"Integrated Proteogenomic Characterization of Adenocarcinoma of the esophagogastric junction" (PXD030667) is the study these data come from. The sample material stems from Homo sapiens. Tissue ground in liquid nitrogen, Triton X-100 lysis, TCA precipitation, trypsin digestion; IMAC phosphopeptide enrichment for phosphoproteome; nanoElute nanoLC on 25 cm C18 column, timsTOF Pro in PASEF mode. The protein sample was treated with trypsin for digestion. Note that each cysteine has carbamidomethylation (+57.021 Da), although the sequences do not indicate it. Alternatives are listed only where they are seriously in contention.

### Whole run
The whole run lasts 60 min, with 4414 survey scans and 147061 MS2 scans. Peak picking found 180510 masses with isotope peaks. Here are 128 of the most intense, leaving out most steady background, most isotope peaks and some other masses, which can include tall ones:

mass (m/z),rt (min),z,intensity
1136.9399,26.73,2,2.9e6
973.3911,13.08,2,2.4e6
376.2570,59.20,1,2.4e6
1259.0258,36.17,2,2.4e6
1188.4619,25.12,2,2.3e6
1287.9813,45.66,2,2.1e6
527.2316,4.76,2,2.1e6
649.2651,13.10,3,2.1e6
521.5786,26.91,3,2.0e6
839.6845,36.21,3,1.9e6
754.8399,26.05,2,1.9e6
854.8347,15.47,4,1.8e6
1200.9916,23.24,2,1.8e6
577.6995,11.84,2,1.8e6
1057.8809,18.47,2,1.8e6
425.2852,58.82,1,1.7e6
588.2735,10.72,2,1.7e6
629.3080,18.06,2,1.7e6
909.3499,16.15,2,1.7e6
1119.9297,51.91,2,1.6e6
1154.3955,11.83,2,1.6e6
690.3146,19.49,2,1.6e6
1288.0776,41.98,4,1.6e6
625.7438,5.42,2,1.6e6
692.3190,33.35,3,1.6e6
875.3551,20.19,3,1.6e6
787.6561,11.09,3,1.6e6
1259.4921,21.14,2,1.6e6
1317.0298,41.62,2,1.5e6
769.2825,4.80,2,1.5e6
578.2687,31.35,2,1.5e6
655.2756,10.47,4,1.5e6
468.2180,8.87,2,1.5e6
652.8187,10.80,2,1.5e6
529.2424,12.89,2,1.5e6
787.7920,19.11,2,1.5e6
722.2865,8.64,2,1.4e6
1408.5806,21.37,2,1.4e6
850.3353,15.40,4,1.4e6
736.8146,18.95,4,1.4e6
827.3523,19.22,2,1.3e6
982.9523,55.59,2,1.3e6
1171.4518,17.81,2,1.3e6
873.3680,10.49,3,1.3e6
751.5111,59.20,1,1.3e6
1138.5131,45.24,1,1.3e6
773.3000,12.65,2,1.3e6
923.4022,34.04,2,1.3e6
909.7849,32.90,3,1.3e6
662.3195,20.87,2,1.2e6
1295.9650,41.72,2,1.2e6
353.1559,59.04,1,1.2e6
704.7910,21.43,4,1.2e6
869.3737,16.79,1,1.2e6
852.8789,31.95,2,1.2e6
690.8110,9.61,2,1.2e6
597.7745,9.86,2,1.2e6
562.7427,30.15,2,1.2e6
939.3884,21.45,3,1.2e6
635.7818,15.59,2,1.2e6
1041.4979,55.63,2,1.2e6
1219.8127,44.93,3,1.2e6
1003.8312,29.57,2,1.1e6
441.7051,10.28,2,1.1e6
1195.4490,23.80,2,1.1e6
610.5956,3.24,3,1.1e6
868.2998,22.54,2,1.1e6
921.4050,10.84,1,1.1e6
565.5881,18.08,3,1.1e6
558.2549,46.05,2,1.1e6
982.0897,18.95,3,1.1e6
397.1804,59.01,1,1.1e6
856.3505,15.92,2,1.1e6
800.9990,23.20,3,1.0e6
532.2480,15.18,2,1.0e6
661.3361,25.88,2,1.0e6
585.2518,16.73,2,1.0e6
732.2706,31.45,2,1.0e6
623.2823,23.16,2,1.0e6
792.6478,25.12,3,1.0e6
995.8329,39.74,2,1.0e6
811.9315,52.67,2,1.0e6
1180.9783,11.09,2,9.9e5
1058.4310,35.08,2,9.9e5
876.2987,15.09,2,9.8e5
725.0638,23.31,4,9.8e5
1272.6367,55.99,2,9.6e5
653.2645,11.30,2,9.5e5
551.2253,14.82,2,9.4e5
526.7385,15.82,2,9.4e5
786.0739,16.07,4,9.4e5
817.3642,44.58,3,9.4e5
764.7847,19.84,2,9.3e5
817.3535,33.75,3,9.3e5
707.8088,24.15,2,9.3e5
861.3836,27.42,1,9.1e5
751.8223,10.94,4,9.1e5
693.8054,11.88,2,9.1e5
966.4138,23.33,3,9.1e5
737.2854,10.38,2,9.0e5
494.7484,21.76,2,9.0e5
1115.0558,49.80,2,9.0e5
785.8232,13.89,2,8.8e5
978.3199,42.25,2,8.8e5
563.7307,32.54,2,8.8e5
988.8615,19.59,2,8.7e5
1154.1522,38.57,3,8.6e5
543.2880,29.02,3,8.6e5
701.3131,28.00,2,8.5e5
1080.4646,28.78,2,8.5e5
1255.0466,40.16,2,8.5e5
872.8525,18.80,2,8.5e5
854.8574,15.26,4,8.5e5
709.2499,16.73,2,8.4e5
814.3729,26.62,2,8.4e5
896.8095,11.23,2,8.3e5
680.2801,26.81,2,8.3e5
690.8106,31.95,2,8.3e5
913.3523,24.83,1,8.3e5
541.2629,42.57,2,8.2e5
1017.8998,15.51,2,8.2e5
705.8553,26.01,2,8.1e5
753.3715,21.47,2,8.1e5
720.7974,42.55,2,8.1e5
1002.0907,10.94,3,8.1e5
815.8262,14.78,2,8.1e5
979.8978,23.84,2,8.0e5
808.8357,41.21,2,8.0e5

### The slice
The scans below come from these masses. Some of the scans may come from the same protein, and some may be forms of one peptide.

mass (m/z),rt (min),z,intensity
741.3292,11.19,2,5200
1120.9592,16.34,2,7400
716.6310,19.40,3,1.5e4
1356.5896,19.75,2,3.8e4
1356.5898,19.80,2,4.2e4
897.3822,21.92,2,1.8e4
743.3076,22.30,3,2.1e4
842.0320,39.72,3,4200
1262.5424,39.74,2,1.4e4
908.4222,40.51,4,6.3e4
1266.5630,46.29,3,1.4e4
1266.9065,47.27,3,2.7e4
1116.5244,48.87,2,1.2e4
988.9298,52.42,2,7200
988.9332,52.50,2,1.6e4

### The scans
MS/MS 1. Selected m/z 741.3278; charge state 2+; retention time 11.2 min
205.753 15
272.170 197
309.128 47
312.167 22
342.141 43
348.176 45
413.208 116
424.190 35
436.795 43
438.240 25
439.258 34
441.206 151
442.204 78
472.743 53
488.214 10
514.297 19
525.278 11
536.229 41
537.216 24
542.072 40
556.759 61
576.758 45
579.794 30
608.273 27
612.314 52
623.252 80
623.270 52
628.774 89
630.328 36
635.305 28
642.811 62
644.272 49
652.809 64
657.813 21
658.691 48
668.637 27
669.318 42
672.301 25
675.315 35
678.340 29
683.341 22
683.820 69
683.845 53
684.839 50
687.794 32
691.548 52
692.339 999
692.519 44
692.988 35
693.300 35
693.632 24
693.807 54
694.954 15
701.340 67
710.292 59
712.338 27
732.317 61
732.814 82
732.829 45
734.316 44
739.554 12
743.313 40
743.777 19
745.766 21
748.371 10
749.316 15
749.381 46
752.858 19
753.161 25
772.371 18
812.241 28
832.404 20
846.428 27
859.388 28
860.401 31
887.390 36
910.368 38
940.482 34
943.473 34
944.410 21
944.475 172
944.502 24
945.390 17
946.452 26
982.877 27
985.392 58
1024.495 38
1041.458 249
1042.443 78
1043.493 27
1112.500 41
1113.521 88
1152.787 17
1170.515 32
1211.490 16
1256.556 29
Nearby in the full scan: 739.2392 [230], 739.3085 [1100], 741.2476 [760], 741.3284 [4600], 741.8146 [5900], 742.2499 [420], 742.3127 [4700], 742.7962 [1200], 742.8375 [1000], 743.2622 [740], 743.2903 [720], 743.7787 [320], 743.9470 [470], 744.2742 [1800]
Proposed peptides:
  PQSQPPHSSPS[Phospho]PR, 99%
Fragment matches: 272.170: y2 +PR, 536.229: y4 +PS[Phospho], 623.252: y5 +S, 710.292: y6 +S, 944.410: y8 +PH, 1041.458: y9 +P, 1256.556: y11 +SQ, 628.774: y11++, 441.206: b4, 635.305: b6 +PP, 772.371: b7 +H, 946.452: b9 +SS, 1043.493: b10 +P, 438.240: y4-H3PO4, 525.278: y5-H3PO4, 612.314: y6-H3PO4, 749.381: y7-H3PO4, 846.428: y8-H3PO4, 943.473: y9-H3PO4, 579.794: y11-H3PO4++, 424.190: b4-NH3, 1112.500: b11-H3PO4, 556.759: b11-H3PO4++, 692.339: p-H3PO4++, 732.317: p-H2O++, 732.814: p-NH3++

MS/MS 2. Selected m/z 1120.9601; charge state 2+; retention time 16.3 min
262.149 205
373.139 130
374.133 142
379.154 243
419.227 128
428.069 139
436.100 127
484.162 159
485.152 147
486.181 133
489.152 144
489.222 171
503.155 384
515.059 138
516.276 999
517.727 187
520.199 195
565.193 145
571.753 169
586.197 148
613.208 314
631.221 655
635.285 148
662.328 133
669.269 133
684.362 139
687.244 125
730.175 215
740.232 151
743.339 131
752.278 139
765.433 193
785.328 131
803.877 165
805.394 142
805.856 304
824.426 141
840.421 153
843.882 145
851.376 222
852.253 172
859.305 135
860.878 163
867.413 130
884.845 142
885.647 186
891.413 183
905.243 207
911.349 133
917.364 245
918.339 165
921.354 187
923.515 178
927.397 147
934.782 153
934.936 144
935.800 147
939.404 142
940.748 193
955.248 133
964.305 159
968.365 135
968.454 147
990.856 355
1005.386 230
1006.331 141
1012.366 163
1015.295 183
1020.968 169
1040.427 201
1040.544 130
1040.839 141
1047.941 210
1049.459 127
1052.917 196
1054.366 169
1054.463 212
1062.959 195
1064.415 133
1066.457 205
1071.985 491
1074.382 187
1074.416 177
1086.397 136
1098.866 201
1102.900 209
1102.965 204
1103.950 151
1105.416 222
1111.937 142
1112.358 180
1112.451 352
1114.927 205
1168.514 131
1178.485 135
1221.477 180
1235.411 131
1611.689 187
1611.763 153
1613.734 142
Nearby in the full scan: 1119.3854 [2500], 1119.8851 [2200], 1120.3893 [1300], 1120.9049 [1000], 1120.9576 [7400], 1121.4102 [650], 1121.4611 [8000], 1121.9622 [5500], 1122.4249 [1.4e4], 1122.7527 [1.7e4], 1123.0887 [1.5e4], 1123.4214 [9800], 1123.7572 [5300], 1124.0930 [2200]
Proposed peptides:
  EEEDQPSTSATQSS[Phospho]PAPGQSK, 90%
  EEEDQPSTSATQS[Phospho]SPAPGQSK, 10%
Same sequence; the site is what is uncertain.
Fragment matches for the first candidate: 419.227: y4, 516.276: y5 +P, 684.362: y7 +PA, 851.376: y8 +S[Phospho], 1066.457: y10 +QS, 805.856: y16++, 927.397: y18++ +DQ, 503.155: b4, 631.221: b5 +Q, 1074.416: b10, 840.421: y9-H3PO4, 921.354: y9-NH3, 860.878: y17-H2O++, 1047.941: y20-NH3++, 485.152: b4-H2O, 613.208: b5-H2O, 1071.985: p-H3PO4++, 1111.937: p-H2O++, 1112.451: p-NH3++

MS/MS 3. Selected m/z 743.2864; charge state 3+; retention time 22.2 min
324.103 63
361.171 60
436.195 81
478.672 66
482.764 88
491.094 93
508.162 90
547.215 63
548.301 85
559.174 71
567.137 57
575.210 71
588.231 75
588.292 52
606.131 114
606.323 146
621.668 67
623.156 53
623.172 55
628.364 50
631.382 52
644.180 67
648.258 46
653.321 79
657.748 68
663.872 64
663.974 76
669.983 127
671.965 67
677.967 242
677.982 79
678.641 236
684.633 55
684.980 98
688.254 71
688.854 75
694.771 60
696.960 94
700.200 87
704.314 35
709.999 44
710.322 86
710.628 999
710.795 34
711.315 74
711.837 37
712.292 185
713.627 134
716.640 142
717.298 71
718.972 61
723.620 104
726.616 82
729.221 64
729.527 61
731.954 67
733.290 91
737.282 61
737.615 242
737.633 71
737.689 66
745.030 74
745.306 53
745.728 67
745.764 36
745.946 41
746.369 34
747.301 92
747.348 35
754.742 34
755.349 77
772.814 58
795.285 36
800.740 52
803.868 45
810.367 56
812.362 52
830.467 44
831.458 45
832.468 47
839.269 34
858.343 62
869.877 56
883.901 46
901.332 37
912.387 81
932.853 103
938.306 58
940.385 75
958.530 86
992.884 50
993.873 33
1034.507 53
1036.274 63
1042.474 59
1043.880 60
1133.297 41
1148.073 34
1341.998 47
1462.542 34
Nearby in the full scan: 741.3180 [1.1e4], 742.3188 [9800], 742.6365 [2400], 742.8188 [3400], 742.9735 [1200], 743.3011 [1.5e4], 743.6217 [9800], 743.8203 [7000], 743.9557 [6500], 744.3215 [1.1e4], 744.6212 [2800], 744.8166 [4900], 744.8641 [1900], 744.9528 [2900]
Proposed peptides:
  RS[Phospho]S[Phospho]DDCHDHQTTPSLGVR, 90%
Fragment matches: 830.467: y8, 958.530: y9 +Q, 548.301: y10++ +H, 324.103: b2 +RS[Phospho], 606.131: b4 +S[Phospho]D, 1133.297: b8, 567.137: b8++, 800.740: b12++, 508.162: b4-H3PO4, 623.172: b5-H3PO4, 710.628: p-H3PO4+++, 737.282: p-H2O+++, 737.615: p-NH3+++

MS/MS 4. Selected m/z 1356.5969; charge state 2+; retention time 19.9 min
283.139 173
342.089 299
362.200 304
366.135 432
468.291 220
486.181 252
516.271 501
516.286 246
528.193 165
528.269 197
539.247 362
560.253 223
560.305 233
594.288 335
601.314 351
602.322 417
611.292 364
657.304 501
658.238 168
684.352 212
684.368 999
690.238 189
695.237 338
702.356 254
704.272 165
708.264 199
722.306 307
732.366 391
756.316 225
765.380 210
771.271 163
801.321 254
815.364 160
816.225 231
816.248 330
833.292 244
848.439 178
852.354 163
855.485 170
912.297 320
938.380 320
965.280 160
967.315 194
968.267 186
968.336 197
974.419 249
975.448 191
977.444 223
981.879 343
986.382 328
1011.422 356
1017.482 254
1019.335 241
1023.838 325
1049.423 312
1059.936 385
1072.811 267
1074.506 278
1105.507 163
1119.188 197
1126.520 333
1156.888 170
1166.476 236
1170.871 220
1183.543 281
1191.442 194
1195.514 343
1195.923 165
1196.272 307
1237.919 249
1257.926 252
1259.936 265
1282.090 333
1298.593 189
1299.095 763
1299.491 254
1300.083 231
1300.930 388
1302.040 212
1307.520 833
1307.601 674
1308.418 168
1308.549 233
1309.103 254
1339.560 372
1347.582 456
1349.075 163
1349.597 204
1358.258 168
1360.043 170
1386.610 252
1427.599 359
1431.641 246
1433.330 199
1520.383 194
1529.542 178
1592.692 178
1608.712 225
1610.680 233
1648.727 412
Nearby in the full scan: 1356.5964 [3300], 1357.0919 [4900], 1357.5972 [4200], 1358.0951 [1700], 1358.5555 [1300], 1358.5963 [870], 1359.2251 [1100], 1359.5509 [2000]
Against scan 2, this peptide measures about 471.27 Da heavier. The peaks in common include that scan's y5 and y7. Moved by the same mass: scan 2's b4 to 974.419 (b8 here).
Proposed peptides:
  TEIKEEEDQPSTSATQSS[Phospho]PAPGQSK, 70%
  TEIKEEEDQPSTSATQS[Phospho]SPAPGQSK, 15%
Same sequence; the site is what is uncertain.
Fragment matches for the first candidate: 362.200: y3 +QSK, 516.271: y5 +PG, 684.368: y7 +PA, 938.380: y9 +SS[Phospho], 1610.680: y16, 601.314: b5, 974.419: b8 +EED, 1049.423: y10-NH3, 1308.549: y13-NH3, 1592.692: y16-H2O, 815.364: b15-NH3++, 1307.601: p-H3PO4++, 1347.582: p-H2O++

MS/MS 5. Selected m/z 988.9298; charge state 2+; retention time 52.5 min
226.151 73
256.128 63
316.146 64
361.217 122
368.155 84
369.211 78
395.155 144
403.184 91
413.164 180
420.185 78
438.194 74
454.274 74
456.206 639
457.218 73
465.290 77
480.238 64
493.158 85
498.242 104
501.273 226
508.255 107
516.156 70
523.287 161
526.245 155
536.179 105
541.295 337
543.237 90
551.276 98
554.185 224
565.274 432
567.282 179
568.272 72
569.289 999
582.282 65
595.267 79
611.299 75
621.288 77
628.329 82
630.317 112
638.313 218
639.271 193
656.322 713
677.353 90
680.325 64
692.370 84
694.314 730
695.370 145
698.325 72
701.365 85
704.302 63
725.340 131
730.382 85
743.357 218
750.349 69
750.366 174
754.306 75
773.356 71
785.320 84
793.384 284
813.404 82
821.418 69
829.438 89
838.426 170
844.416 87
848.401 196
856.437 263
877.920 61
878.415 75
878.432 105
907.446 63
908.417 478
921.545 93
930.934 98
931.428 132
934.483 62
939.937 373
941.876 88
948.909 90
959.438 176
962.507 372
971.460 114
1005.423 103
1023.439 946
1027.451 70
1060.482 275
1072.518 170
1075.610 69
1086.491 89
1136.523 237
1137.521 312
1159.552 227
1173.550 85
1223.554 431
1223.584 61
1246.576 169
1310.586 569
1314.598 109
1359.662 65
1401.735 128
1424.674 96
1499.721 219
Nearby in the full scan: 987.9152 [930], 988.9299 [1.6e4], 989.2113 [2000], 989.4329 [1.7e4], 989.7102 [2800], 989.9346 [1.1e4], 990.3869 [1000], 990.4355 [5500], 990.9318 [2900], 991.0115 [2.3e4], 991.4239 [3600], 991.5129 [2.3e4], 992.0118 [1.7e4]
Proposed peptides:
  ASLS[Phospho]DLSSLDDVEGM[Oxidation]SVR, 75%
  AS[Phospho]LSDLSSLDDVEGM[Oxidation]SVR, 25%
Same sequence; the site is what is uncertain.
Fragment matches for the first candidate: 361.217: y3 +SVR, 508.255: y4 +M[Oxidation], 565.274: y5 +G, 694.314: y6 +E, 793.384: y7 +V, 908.417: y8 +D, 1023.439: y9 +D, 1136.523: y10 +L, 1223.554: y11 +S, 1310.586: y12 +S, 554.185: b5, 754.306: b7 +LS, 501.273: y5-CH4SO, 630.317: y6-CH4SO, 844.416: y8-CH4SO, 959.438: y9-CH4SO, 1005.423: y9-H2O, 1072.518: y10-CH4SO, 1159.552: y11-CH4SO, 456.206: b5-H3PO4, 536.179: b5-H2O, 569.289: b6-H3PO4, 656.322: b7-H3PO4, 743.357: b8-H3PO4, 856.437: b9-H3PO4, 971.460: b10-H3PO4, 1086.491: b11-H3PO4, 1314.598: b13-H3PO4, 939.937: p-H3PO4++, 403.184: int(DLSS), 1137.521: y10 isotope

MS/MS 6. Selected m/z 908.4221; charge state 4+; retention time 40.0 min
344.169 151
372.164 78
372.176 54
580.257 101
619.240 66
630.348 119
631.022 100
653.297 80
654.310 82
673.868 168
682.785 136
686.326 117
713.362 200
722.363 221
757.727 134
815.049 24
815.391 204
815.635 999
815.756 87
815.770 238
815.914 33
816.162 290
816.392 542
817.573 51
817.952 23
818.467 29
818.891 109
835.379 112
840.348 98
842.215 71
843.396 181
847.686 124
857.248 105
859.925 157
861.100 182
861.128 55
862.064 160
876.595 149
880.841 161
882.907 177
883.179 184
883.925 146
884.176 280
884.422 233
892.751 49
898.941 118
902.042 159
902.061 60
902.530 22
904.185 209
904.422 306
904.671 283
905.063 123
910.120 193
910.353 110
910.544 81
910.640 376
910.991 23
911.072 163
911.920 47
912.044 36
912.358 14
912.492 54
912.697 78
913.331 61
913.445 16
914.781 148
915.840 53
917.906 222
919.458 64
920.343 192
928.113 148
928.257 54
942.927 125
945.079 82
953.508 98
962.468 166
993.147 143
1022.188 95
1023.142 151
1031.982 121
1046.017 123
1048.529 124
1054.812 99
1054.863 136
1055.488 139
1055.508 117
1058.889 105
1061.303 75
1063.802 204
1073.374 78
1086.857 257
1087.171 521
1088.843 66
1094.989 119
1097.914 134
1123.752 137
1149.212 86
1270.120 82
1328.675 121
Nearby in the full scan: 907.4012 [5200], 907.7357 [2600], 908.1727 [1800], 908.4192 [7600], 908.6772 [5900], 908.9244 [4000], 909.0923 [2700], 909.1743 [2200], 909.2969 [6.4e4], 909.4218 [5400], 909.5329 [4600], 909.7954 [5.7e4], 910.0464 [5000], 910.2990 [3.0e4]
Proposed peptides: no peptide assigned

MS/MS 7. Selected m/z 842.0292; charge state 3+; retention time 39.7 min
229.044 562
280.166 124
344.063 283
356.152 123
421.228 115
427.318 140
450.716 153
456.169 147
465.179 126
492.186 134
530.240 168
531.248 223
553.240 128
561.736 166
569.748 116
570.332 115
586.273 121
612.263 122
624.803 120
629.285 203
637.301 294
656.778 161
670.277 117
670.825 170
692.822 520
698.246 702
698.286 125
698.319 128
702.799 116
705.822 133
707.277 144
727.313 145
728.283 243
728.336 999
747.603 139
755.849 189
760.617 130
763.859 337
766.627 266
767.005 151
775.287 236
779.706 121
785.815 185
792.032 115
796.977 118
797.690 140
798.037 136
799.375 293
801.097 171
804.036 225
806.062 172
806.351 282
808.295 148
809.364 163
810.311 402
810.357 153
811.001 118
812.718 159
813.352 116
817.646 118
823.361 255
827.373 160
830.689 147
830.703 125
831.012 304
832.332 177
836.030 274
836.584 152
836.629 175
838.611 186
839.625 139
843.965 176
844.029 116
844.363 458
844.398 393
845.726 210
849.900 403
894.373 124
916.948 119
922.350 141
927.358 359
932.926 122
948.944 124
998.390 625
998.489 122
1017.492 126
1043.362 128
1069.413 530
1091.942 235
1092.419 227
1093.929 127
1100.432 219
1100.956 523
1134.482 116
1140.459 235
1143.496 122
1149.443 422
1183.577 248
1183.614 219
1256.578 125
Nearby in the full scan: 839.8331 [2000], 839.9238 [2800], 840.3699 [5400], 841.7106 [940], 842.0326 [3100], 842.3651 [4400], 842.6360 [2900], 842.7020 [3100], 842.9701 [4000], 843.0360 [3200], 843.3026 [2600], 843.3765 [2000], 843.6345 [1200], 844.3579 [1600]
Proposed peptides:
  LGLGLDDESNNQQAAATQS[Phospho]PGDSR, 90%
Fragment matches: 531.248: y5, 698.246: y6 +S[Phospho], 927.358: y8 +TQ, 998.390: y9 +A, 1069.413: y10 +A, 1140.459: y11 +A, 1256.578: b12, 728.336: y7-H3PO4, 808.295: y7-H2O, 450.716: y9-H3PO4++, 561.736: y11-H2O++, 763.859: y15-H3PO4++, 809.364: p-H3PO4+++, 836.030: p-H2O+++

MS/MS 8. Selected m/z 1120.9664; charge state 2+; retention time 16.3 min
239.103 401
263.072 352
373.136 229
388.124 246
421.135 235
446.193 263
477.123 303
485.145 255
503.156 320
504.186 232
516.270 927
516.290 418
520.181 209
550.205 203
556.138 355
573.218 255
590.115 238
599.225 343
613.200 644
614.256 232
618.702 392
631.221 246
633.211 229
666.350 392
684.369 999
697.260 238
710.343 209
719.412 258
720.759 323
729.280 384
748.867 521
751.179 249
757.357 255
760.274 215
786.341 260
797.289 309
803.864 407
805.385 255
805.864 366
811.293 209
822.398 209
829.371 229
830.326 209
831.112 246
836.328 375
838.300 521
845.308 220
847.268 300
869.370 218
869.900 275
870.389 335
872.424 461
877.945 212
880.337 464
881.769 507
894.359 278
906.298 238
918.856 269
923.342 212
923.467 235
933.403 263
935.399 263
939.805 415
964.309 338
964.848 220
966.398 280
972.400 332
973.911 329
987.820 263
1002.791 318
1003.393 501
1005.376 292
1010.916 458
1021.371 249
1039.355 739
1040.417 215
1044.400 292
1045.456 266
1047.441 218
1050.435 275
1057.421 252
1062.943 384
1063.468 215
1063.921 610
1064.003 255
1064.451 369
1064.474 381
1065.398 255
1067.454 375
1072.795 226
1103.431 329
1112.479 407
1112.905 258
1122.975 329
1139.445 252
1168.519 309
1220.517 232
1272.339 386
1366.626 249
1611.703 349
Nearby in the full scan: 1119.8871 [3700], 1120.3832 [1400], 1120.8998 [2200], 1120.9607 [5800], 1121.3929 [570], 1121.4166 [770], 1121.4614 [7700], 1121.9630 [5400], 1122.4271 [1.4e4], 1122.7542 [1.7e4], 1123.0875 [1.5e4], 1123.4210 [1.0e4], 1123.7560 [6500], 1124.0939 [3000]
The same precursor as scan 2 and at about the same time. Shared peaks include scan 2's b4, b5, y5, y7 and y16++.
Proposed peptides:
  EEEDQPSTSATQSS[Phospho]PAPGQSK, 55%
  EEEDQPSTSATQS[Phospho]SPAPGQSK, 15%
  EEEDQPSTSAT[Phospho]QSSPAPGQSK, 10%
  EEEDQPSTS[Phospho]ATQSSPAPGQSK, 5%
Same sequence; the site is what is uncertain.
Fragment matches for the first candidate: 516.270: y5, 684.369: y7 +PA, 805.864: y16++, 869.900: y17++ +Q, 503.156: b4, 631.221: b5 +Q, 1003.393: b9, 666.350: y7-H2O, 1220.517: y12-H2O, 1047.441: y20-H2O++, 485.145: b4-H2O, 613.200: b5-H2O, 797.289: b7-H2O

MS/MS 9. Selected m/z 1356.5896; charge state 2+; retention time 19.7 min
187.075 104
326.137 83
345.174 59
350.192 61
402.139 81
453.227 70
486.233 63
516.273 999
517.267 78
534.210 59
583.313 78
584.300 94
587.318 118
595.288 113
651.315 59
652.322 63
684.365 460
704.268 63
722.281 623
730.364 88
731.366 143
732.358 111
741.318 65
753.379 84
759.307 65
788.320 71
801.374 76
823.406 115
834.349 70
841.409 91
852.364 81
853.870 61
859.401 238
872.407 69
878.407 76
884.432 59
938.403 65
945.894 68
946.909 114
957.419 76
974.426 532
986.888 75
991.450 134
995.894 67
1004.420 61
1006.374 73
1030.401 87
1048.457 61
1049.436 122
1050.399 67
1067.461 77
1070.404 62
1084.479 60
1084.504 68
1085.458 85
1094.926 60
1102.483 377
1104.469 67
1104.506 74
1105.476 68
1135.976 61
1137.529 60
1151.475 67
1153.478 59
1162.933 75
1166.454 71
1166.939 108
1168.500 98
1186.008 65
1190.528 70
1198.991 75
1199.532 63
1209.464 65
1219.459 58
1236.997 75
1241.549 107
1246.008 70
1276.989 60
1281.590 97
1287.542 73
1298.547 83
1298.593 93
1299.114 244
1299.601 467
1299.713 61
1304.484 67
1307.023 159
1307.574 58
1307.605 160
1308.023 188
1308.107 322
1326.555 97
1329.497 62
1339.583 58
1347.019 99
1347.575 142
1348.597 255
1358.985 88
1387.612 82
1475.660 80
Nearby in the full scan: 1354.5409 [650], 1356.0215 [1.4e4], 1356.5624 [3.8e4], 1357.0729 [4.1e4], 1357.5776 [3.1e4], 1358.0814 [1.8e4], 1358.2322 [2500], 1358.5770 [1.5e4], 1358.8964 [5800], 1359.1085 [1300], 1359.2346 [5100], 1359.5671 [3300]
Relative to scan 2, the neutral mass is about 471.26 Da heavier. The peaks in common include that scan's y5 and y7. Shifted by that mass: scan 2's b4 to 974.426 (b8 here), b5 to 1102.483 (b9 here).
Proposed peptides:
  TEIKEEEDQPSTSATQSS[Phospho]PAPGQSK, 90%
  TEIKEEEDQPSTSATQS[Phospho]SPAPGQSK, 5%
Same sequence; the site is what is uncertain.
Fragment matches for the first candidate: 516.273: y5, 587.318: y6 +A, 684.365: y7 +P, 938.403: y9 +SS[Phospho], 1241.549: y23++, 730.364: b6, 859.401: b7 +E, 974.426: b8 +D, 1102.483: b9 +Q, 1199.532: b10 +P, 1387.612: b12 +ST, 345.174: y3-NH3, 753.379: y8-H3PO4, 834.349: y8-NH3, 1048.457: y10-H2O, 1049.436: y10-NH3, 1307.574: y13-H2O, 878.407: y18-H3PO4++, 583.313: b5-H2O, 584.300: b5-NH3, 957.419: b8-NH3, 1084.479: b9-H2O, 1085.458: b9-NH3, 1307.605: p-H3PO4++, 1347.575: p-H2O++, 1308.107: p-H3PO4++ isotope

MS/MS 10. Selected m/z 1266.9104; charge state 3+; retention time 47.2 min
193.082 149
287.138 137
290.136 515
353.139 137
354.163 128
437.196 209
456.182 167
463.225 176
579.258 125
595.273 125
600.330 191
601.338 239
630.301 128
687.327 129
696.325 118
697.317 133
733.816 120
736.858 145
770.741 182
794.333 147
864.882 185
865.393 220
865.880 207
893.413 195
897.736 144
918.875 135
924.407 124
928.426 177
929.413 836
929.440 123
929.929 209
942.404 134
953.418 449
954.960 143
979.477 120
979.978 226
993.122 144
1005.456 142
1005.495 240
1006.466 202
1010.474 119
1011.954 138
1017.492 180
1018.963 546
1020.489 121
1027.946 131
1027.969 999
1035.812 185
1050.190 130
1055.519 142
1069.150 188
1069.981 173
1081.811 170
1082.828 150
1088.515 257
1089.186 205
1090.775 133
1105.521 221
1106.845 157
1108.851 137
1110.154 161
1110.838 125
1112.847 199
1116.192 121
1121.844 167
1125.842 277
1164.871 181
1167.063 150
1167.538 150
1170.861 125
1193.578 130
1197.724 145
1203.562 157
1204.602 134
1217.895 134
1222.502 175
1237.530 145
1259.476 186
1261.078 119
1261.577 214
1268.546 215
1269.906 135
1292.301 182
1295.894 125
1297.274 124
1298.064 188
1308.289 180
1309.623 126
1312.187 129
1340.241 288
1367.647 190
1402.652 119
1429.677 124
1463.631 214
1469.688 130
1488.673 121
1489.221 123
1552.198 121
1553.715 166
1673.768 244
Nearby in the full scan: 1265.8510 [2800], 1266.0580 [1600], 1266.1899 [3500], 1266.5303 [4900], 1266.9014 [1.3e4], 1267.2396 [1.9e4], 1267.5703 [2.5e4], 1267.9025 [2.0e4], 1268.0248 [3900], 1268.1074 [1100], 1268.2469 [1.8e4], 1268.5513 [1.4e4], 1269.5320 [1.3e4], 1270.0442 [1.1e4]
Proposed peptides:
  VEHPN[Deamidated]GTGVLGPHSPPAQPT[Phospho]PGPPDNTLQETGTFPSS, 85%
Fragment matches: 193.082: y2 +SS, 290.136: y3 +P, 437.196: y4 +F, 595.273: y6 +GT, 696.325: y7 +T, 953.418: y9 +QE, 1167.538: y11 +TL, 463.225: b4, 1005.495: b10, 1027.969: b20++, 1552.198: b30++, 1018.963: b20-H2O++

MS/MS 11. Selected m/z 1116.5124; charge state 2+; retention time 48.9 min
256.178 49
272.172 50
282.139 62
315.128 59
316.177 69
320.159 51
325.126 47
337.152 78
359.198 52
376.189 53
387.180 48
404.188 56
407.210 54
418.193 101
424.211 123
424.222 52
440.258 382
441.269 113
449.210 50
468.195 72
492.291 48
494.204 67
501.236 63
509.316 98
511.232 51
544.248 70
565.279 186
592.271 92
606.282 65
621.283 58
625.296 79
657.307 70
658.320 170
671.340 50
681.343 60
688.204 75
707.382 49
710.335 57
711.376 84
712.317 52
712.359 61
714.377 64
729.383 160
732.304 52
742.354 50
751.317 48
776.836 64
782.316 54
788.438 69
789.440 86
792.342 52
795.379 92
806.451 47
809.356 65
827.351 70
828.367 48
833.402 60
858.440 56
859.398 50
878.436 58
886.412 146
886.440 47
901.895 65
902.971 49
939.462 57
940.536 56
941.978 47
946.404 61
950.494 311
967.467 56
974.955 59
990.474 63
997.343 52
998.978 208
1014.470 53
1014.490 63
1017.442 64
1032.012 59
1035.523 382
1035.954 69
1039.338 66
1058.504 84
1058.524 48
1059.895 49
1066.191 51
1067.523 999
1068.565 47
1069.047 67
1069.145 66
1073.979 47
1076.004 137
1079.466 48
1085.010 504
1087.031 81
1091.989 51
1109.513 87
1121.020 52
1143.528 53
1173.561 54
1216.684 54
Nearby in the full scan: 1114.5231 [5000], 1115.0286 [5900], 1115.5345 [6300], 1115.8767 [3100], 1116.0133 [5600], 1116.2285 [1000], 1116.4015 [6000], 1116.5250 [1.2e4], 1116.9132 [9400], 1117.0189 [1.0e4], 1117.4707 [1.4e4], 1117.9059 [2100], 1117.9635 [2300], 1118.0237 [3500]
Proposed peptides:
  VRASLSDLSS[Phospho]LDDVEGM[Oxidation]SVR, 20%
  VRASLSDLS[Phospho]SLDDVEGM[Oxidation]SVR, 20%
  VRAS[Phospho]LSDLSSLDDVEGM[Oxidation]SVR, 10%
  VRASLS[Phospho]DLSSLDDVEGM[Oxidation]SVR, 5%
Same sequence; the site is what is uncertain.
Fragment matches for the first candidate: 565.279: y5, 256.178: b2 +VR, 729.383: b7, 509.316: b5-H2O, 711.376: b7-H2O, 712.359: b7-NH3, 1079.466: b10-NH3, 671.340: b13-H3PO4++, 1067.523: p-H3PO4++

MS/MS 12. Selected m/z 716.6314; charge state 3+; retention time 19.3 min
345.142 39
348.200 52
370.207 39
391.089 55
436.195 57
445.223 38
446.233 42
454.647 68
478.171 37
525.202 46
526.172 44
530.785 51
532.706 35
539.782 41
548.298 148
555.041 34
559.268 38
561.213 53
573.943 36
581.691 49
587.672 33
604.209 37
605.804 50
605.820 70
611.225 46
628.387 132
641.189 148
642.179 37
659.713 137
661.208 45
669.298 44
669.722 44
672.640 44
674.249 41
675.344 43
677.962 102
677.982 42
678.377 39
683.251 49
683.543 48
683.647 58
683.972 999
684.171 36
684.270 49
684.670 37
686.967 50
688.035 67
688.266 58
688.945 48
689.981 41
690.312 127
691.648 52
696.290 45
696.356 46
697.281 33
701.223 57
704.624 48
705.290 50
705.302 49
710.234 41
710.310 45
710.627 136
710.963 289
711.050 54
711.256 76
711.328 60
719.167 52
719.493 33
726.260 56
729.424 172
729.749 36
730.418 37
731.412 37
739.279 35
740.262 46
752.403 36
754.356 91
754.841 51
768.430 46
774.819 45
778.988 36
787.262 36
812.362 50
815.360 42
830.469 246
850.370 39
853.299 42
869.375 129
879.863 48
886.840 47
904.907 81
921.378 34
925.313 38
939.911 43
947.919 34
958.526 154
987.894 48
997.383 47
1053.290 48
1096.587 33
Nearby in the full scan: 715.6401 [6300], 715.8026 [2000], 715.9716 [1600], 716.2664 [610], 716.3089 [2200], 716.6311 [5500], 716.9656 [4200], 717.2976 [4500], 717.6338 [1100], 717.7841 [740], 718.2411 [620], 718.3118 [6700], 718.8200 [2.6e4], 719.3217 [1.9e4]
Relative to scan 3, this peptide measures about 79.96 Da lighter. Recurring here: that scan's y8, y9 and y10++. Shifted by that mass: that scan's b4 to 526.172.
Proposed peptides:
  RSS[Phospho]DDCHDHQTTPSLGVR, 65%
  RS[Phospho]SDDCHDHQTTPSLGVR, 30%
Same sequence; the site is what is uncertain.
Fragment matches for the first candidate: 628.387: y6, 729.424: y7 +T, 830.469: y8 +T, 958.526: y9 +Q, 548.298: y10++ +H, 605.820: y11++ +D, 754.356: y13++ +CH, 869.375: y15++ +DD, 526.172: b4, 641.189: b5 +D, 1053.290: b8 +CHD, 659.713: b10++ +HQ, 710.234: b11++ +T, 539.782: y10-NH3++, 987.894: y17-NH3++, 478.171: b8-H3PO4++, 701.223: b11-H2O++, 683.972: p-H3PO4+++, 710.627: p-H2O+++, 710.963: p-NH3+++, 391.089: int(DDC)

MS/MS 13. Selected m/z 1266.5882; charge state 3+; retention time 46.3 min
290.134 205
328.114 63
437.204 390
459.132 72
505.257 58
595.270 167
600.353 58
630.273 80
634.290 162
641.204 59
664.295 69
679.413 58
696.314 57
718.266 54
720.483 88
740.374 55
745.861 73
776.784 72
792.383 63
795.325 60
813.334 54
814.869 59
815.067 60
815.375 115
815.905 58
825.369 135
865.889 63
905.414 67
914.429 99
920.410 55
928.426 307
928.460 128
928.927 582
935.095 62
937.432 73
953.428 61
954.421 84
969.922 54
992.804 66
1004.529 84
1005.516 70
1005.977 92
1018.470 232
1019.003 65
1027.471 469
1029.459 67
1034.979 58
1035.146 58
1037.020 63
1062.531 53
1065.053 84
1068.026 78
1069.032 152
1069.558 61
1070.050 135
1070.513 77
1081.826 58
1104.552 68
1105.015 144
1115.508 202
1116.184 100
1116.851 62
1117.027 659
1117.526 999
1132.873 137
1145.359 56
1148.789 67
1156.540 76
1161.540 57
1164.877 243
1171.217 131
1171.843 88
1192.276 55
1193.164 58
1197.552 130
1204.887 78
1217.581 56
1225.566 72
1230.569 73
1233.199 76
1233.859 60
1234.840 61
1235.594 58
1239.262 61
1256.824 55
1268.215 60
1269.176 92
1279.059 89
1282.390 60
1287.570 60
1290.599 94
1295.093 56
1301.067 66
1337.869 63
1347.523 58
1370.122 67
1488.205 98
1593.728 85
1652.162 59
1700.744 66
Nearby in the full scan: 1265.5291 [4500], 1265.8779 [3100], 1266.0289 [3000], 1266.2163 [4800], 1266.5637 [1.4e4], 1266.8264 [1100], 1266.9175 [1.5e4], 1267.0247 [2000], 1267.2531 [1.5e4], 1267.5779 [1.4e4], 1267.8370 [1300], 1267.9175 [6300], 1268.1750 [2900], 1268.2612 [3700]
Against scan 10, the neutral mass is about 0.97 Da lighter. The peaks in common include that scan's y3, y4, y6, y7 and y9. Moved by the same mass, divided by the ion's charge: that scan's b10 to 1004.529, b20++ to 1027.471.
Proposed peptides:
  VEHPNGTGVLGPHS[Phospho]PPAQPTPGPPDNTLQETGTFPSS, 80%
  VEHPNGTGVLGPHSPPAQPT[Phospho]PGPPDNTLQETGTFPSS, 5%
Same sequence; the site is what is uncertain.
Fragment matches for the first candidate: 290.134: y3 +PSS, 437.204: y4 +F, 595.270: y6 +GT, 696.314: y7 +T, 825.369: y8 +E, 953.428: y9 +Q, 634.290: b6, 1004.529: b10, 928.426: b18++, 1027.471: b20++ +PT, 1018.470: b20-H2O++, 1593.728: b31-NH3++, 928.927: b18++ isotope

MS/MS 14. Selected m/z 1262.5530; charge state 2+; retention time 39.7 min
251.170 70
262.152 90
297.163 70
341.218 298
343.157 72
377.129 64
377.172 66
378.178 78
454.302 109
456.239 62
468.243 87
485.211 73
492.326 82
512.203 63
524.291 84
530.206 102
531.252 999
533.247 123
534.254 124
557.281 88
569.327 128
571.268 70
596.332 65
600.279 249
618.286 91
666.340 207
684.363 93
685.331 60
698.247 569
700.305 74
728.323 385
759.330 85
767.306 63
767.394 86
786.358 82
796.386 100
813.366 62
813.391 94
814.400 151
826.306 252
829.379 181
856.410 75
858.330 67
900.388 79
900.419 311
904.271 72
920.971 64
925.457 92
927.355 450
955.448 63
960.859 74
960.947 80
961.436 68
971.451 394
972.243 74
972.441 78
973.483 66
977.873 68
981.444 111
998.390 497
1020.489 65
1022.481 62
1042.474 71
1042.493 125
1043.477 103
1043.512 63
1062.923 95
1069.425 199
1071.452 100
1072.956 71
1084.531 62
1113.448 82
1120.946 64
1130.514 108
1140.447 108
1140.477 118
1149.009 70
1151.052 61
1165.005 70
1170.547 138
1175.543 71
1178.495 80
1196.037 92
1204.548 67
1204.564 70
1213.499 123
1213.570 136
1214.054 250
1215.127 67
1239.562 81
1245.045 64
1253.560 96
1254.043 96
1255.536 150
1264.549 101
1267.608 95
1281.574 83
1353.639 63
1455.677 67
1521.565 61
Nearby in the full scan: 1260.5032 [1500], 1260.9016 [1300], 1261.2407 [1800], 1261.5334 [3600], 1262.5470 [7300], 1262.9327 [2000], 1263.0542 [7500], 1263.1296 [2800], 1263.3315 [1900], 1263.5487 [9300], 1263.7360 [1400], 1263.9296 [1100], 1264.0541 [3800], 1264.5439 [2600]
Same neutral mass as scan 7, at another charge and at about the same time. Shared peaks include scan 7's y5, y6, y8, y9, y10 and y11.
Proposed peptides:
  LGLGLDDESNNQQAAATQS[Phospho]PGDSR, 99%
Fragment matches: 262.152: y2 +SR, 377.172: y3 +D, 531.252: y5 +PG, 698.247: y6 +S[Phospho], 826.306: y7 +Q, 927.355: y8 +T, 998.390: y9 +A, 1069.425: y10 +A, 1140.477: y11 +A, 1120.946: y21++, 341.218: b4, 454.302: b5 +L, 569.327: b6 +D, 684.363: b7 +D, 813.391: b8 +E, 900.419: b9 +S, 1455.677: b14, 600.279: y6-H3PO4, 728.323: y7-H3PO4, 829.379: y8-H3PO4, 971.451: y10-H3PO4, 1042.493: y11-H3PO4, 1170.547: y12-H3PO4, 666.340: b7-H2O, 1239.562: b12-NH3, 1213.570: p-H3PO4++, 1253.560: p-H2O++, 1254.043: p-NH3++, 485.211: int(NNQQ)

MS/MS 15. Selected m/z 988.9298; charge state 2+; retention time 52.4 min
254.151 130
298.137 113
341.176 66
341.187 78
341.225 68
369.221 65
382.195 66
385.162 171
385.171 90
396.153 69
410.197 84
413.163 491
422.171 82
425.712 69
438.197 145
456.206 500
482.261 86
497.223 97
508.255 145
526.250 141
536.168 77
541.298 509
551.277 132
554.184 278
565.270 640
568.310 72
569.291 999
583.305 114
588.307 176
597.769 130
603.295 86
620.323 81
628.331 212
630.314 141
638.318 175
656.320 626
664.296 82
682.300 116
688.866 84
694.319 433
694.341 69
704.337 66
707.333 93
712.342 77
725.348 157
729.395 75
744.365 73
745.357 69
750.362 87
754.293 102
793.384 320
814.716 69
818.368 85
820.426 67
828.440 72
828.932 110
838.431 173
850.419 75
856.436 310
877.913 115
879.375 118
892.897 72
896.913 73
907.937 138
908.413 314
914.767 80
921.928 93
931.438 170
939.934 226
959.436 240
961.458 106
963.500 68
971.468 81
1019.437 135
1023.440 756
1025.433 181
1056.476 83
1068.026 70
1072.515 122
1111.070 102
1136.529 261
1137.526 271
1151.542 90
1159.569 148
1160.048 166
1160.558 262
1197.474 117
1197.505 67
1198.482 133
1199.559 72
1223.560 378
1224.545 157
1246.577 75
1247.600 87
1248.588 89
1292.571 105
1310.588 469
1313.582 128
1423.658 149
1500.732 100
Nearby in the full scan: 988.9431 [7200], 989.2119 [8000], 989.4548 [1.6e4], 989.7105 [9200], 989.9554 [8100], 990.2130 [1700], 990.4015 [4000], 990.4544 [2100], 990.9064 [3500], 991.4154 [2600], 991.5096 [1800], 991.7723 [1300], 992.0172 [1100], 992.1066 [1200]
Proposed peptides:
  ASLS[Phospho]DLSSLDDVEGM[Oxidation]SVR, 50%
  AS[Phospho]LSDLSSLDDVEGM[Oxidation]SVR, 45%
Same sequence; the site is what is uncertain.
Fragment matches for the first candidate: 508.255: y4, 565.270: y5 +G, 694.319: y6 +E, 793.384: y7 +V, 908.413: y8 +D, 1023.440: y9 +D, 1136.529: y10 +L, 1223.560: y11 +S, 1310.588: y12 +S, 1423.658: y13 +L, 712.342: y13++, 554.184: b5, 754.293: b7 +LS, 959.436: y9-CH4SO, 1292.571: y12-H2O, 254.151: b3-H2O, 341.187: b4-H3PO4, 456.206: b5-H3PO4, 536.168: b5-H2O, 569.291: b6-H3PO4, 656.320: b7-H3PO4, 856.436: b9-H3PO4, 971.468: b10-H3PO4, 939.934: p-H3PO4++, 1137.526: y10 isotope

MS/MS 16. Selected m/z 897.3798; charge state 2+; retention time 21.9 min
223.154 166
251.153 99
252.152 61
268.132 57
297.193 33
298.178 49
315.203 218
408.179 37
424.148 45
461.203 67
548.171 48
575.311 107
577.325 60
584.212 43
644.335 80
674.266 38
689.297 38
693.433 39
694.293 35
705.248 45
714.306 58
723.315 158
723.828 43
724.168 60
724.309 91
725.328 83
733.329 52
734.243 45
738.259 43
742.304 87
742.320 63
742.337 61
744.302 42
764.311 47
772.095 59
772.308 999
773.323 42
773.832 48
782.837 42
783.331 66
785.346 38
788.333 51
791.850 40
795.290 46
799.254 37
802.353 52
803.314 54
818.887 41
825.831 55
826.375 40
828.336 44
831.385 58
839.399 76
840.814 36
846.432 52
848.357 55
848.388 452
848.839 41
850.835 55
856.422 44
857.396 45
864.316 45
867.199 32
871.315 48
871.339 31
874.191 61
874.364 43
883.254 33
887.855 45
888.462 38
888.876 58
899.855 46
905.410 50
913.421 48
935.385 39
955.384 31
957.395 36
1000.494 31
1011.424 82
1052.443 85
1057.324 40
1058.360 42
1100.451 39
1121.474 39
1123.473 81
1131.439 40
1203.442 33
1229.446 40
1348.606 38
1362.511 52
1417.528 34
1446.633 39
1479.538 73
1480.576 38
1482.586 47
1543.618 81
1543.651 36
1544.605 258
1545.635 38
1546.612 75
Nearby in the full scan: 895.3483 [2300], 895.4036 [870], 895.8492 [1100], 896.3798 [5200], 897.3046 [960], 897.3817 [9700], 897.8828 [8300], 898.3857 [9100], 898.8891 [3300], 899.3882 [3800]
Proposed peptides:
  LHPCTSSGPDS[Phospho]PYPAK, 99%
Fragment matches: 315.203: y3 +PAK, 575.311: y5 +PY, 742.320: y6 +S[Phospho], 1011.424: y9 +GPD, 1543.618: y14, 772.308: y14++, 251.153: b2 +LH, 783.331: b7, 1052.443: b10 +GPD, 1479.538: b13 +S[Phospho]PY, 297.193: y3-H2O, 298.178: y3-NH3, 644.335: y6-H3PO4, 724.309: y6-H2O, 856.422: y8-H3PO4, 1348.606: y13-H3PO4, 723.315: y14-H3PO4++, 791.850: y15-H3PO4++, 1121.474: b11-H3PO4, 223.154: a2, 848.388: p-H3PO4++, 888.876: p-NH3++

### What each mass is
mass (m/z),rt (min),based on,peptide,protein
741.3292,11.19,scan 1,PQSQPPHSSPS[Phospho]PR,EP300 (or a close relative)
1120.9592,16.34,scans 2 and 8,EEEDQPSTSATQSS[Phospho]PAPGQSK (site uncertain),EP300
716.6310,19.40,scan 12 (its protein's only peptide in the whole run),RSS[Phospho]DDCHDHQTTPSLGVR (site uncertain),FAM135A (rests on one peptide)
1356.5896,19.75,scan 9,TEIKEEEDQPSTSATQSS[Phospho]PAPGQSK (site uncertain),EP300
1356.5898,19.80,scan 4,TEIKEEEDQPSTSATQSS[Phospho]PAPGQSK (uncertain),"EP300, if the peptide is right"
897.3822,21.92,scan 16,LHPCTSSGPDS[Phospho]PYPAK,MYO19
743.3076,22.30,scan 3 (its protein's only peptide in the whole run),RS[Phospho]S[Phospho]DDCHDHQTTPSLGVR,FAM135A (rests on one peptide)
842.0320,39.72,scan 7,LGLGLDDESNNQQAAATQS[Phospho]PGDSR,EP300
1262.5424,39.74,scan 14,LGLGLDDESNNQQAAATQS[Phospho]PGDSR,EP300
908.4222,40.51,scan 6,unlabelled,-
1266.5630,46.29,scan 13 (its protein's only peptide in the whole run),VEHPNGTGVLGPHS[Phospho]PPAQPTPGPPDNTLQETGTFPSS (site uncertain),TRMT2A (rests on one peptide)
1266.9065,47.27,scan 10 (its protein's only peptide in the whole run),VEHPN[Deamidated]GTGVLGPHSPPAQPT[Phospho]PGPPDNTLQETGTFPSS,TRMT2A (rests on one peptide)
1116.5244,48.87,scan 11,VRASLSDLSS[Phospho]LDDVEGM[Oxidation]SVR (only a guess),"RNF34, if the peptide is right"
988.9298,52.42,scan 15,ASLS[Phospho]DLSSLDDVEGM[Oxidation]SVR (site uncertain),RNF34
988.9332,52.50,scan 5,ASLS[Phospho]DLSSLDDVEGM[Oxidation]SVR (site uncertain),RNF34

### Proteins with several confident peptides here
- Scans 1, 2, 7, 8, 9 and 14: 4 peptides of Histone acetyltransferase p300 (EP300, Q09472). These scans cover residues 1021-1045, 1708-1731 and 2318-2330 of its 2414 residues. 1 of the peptides could also come from a close relative. Scan 4 may belong here too.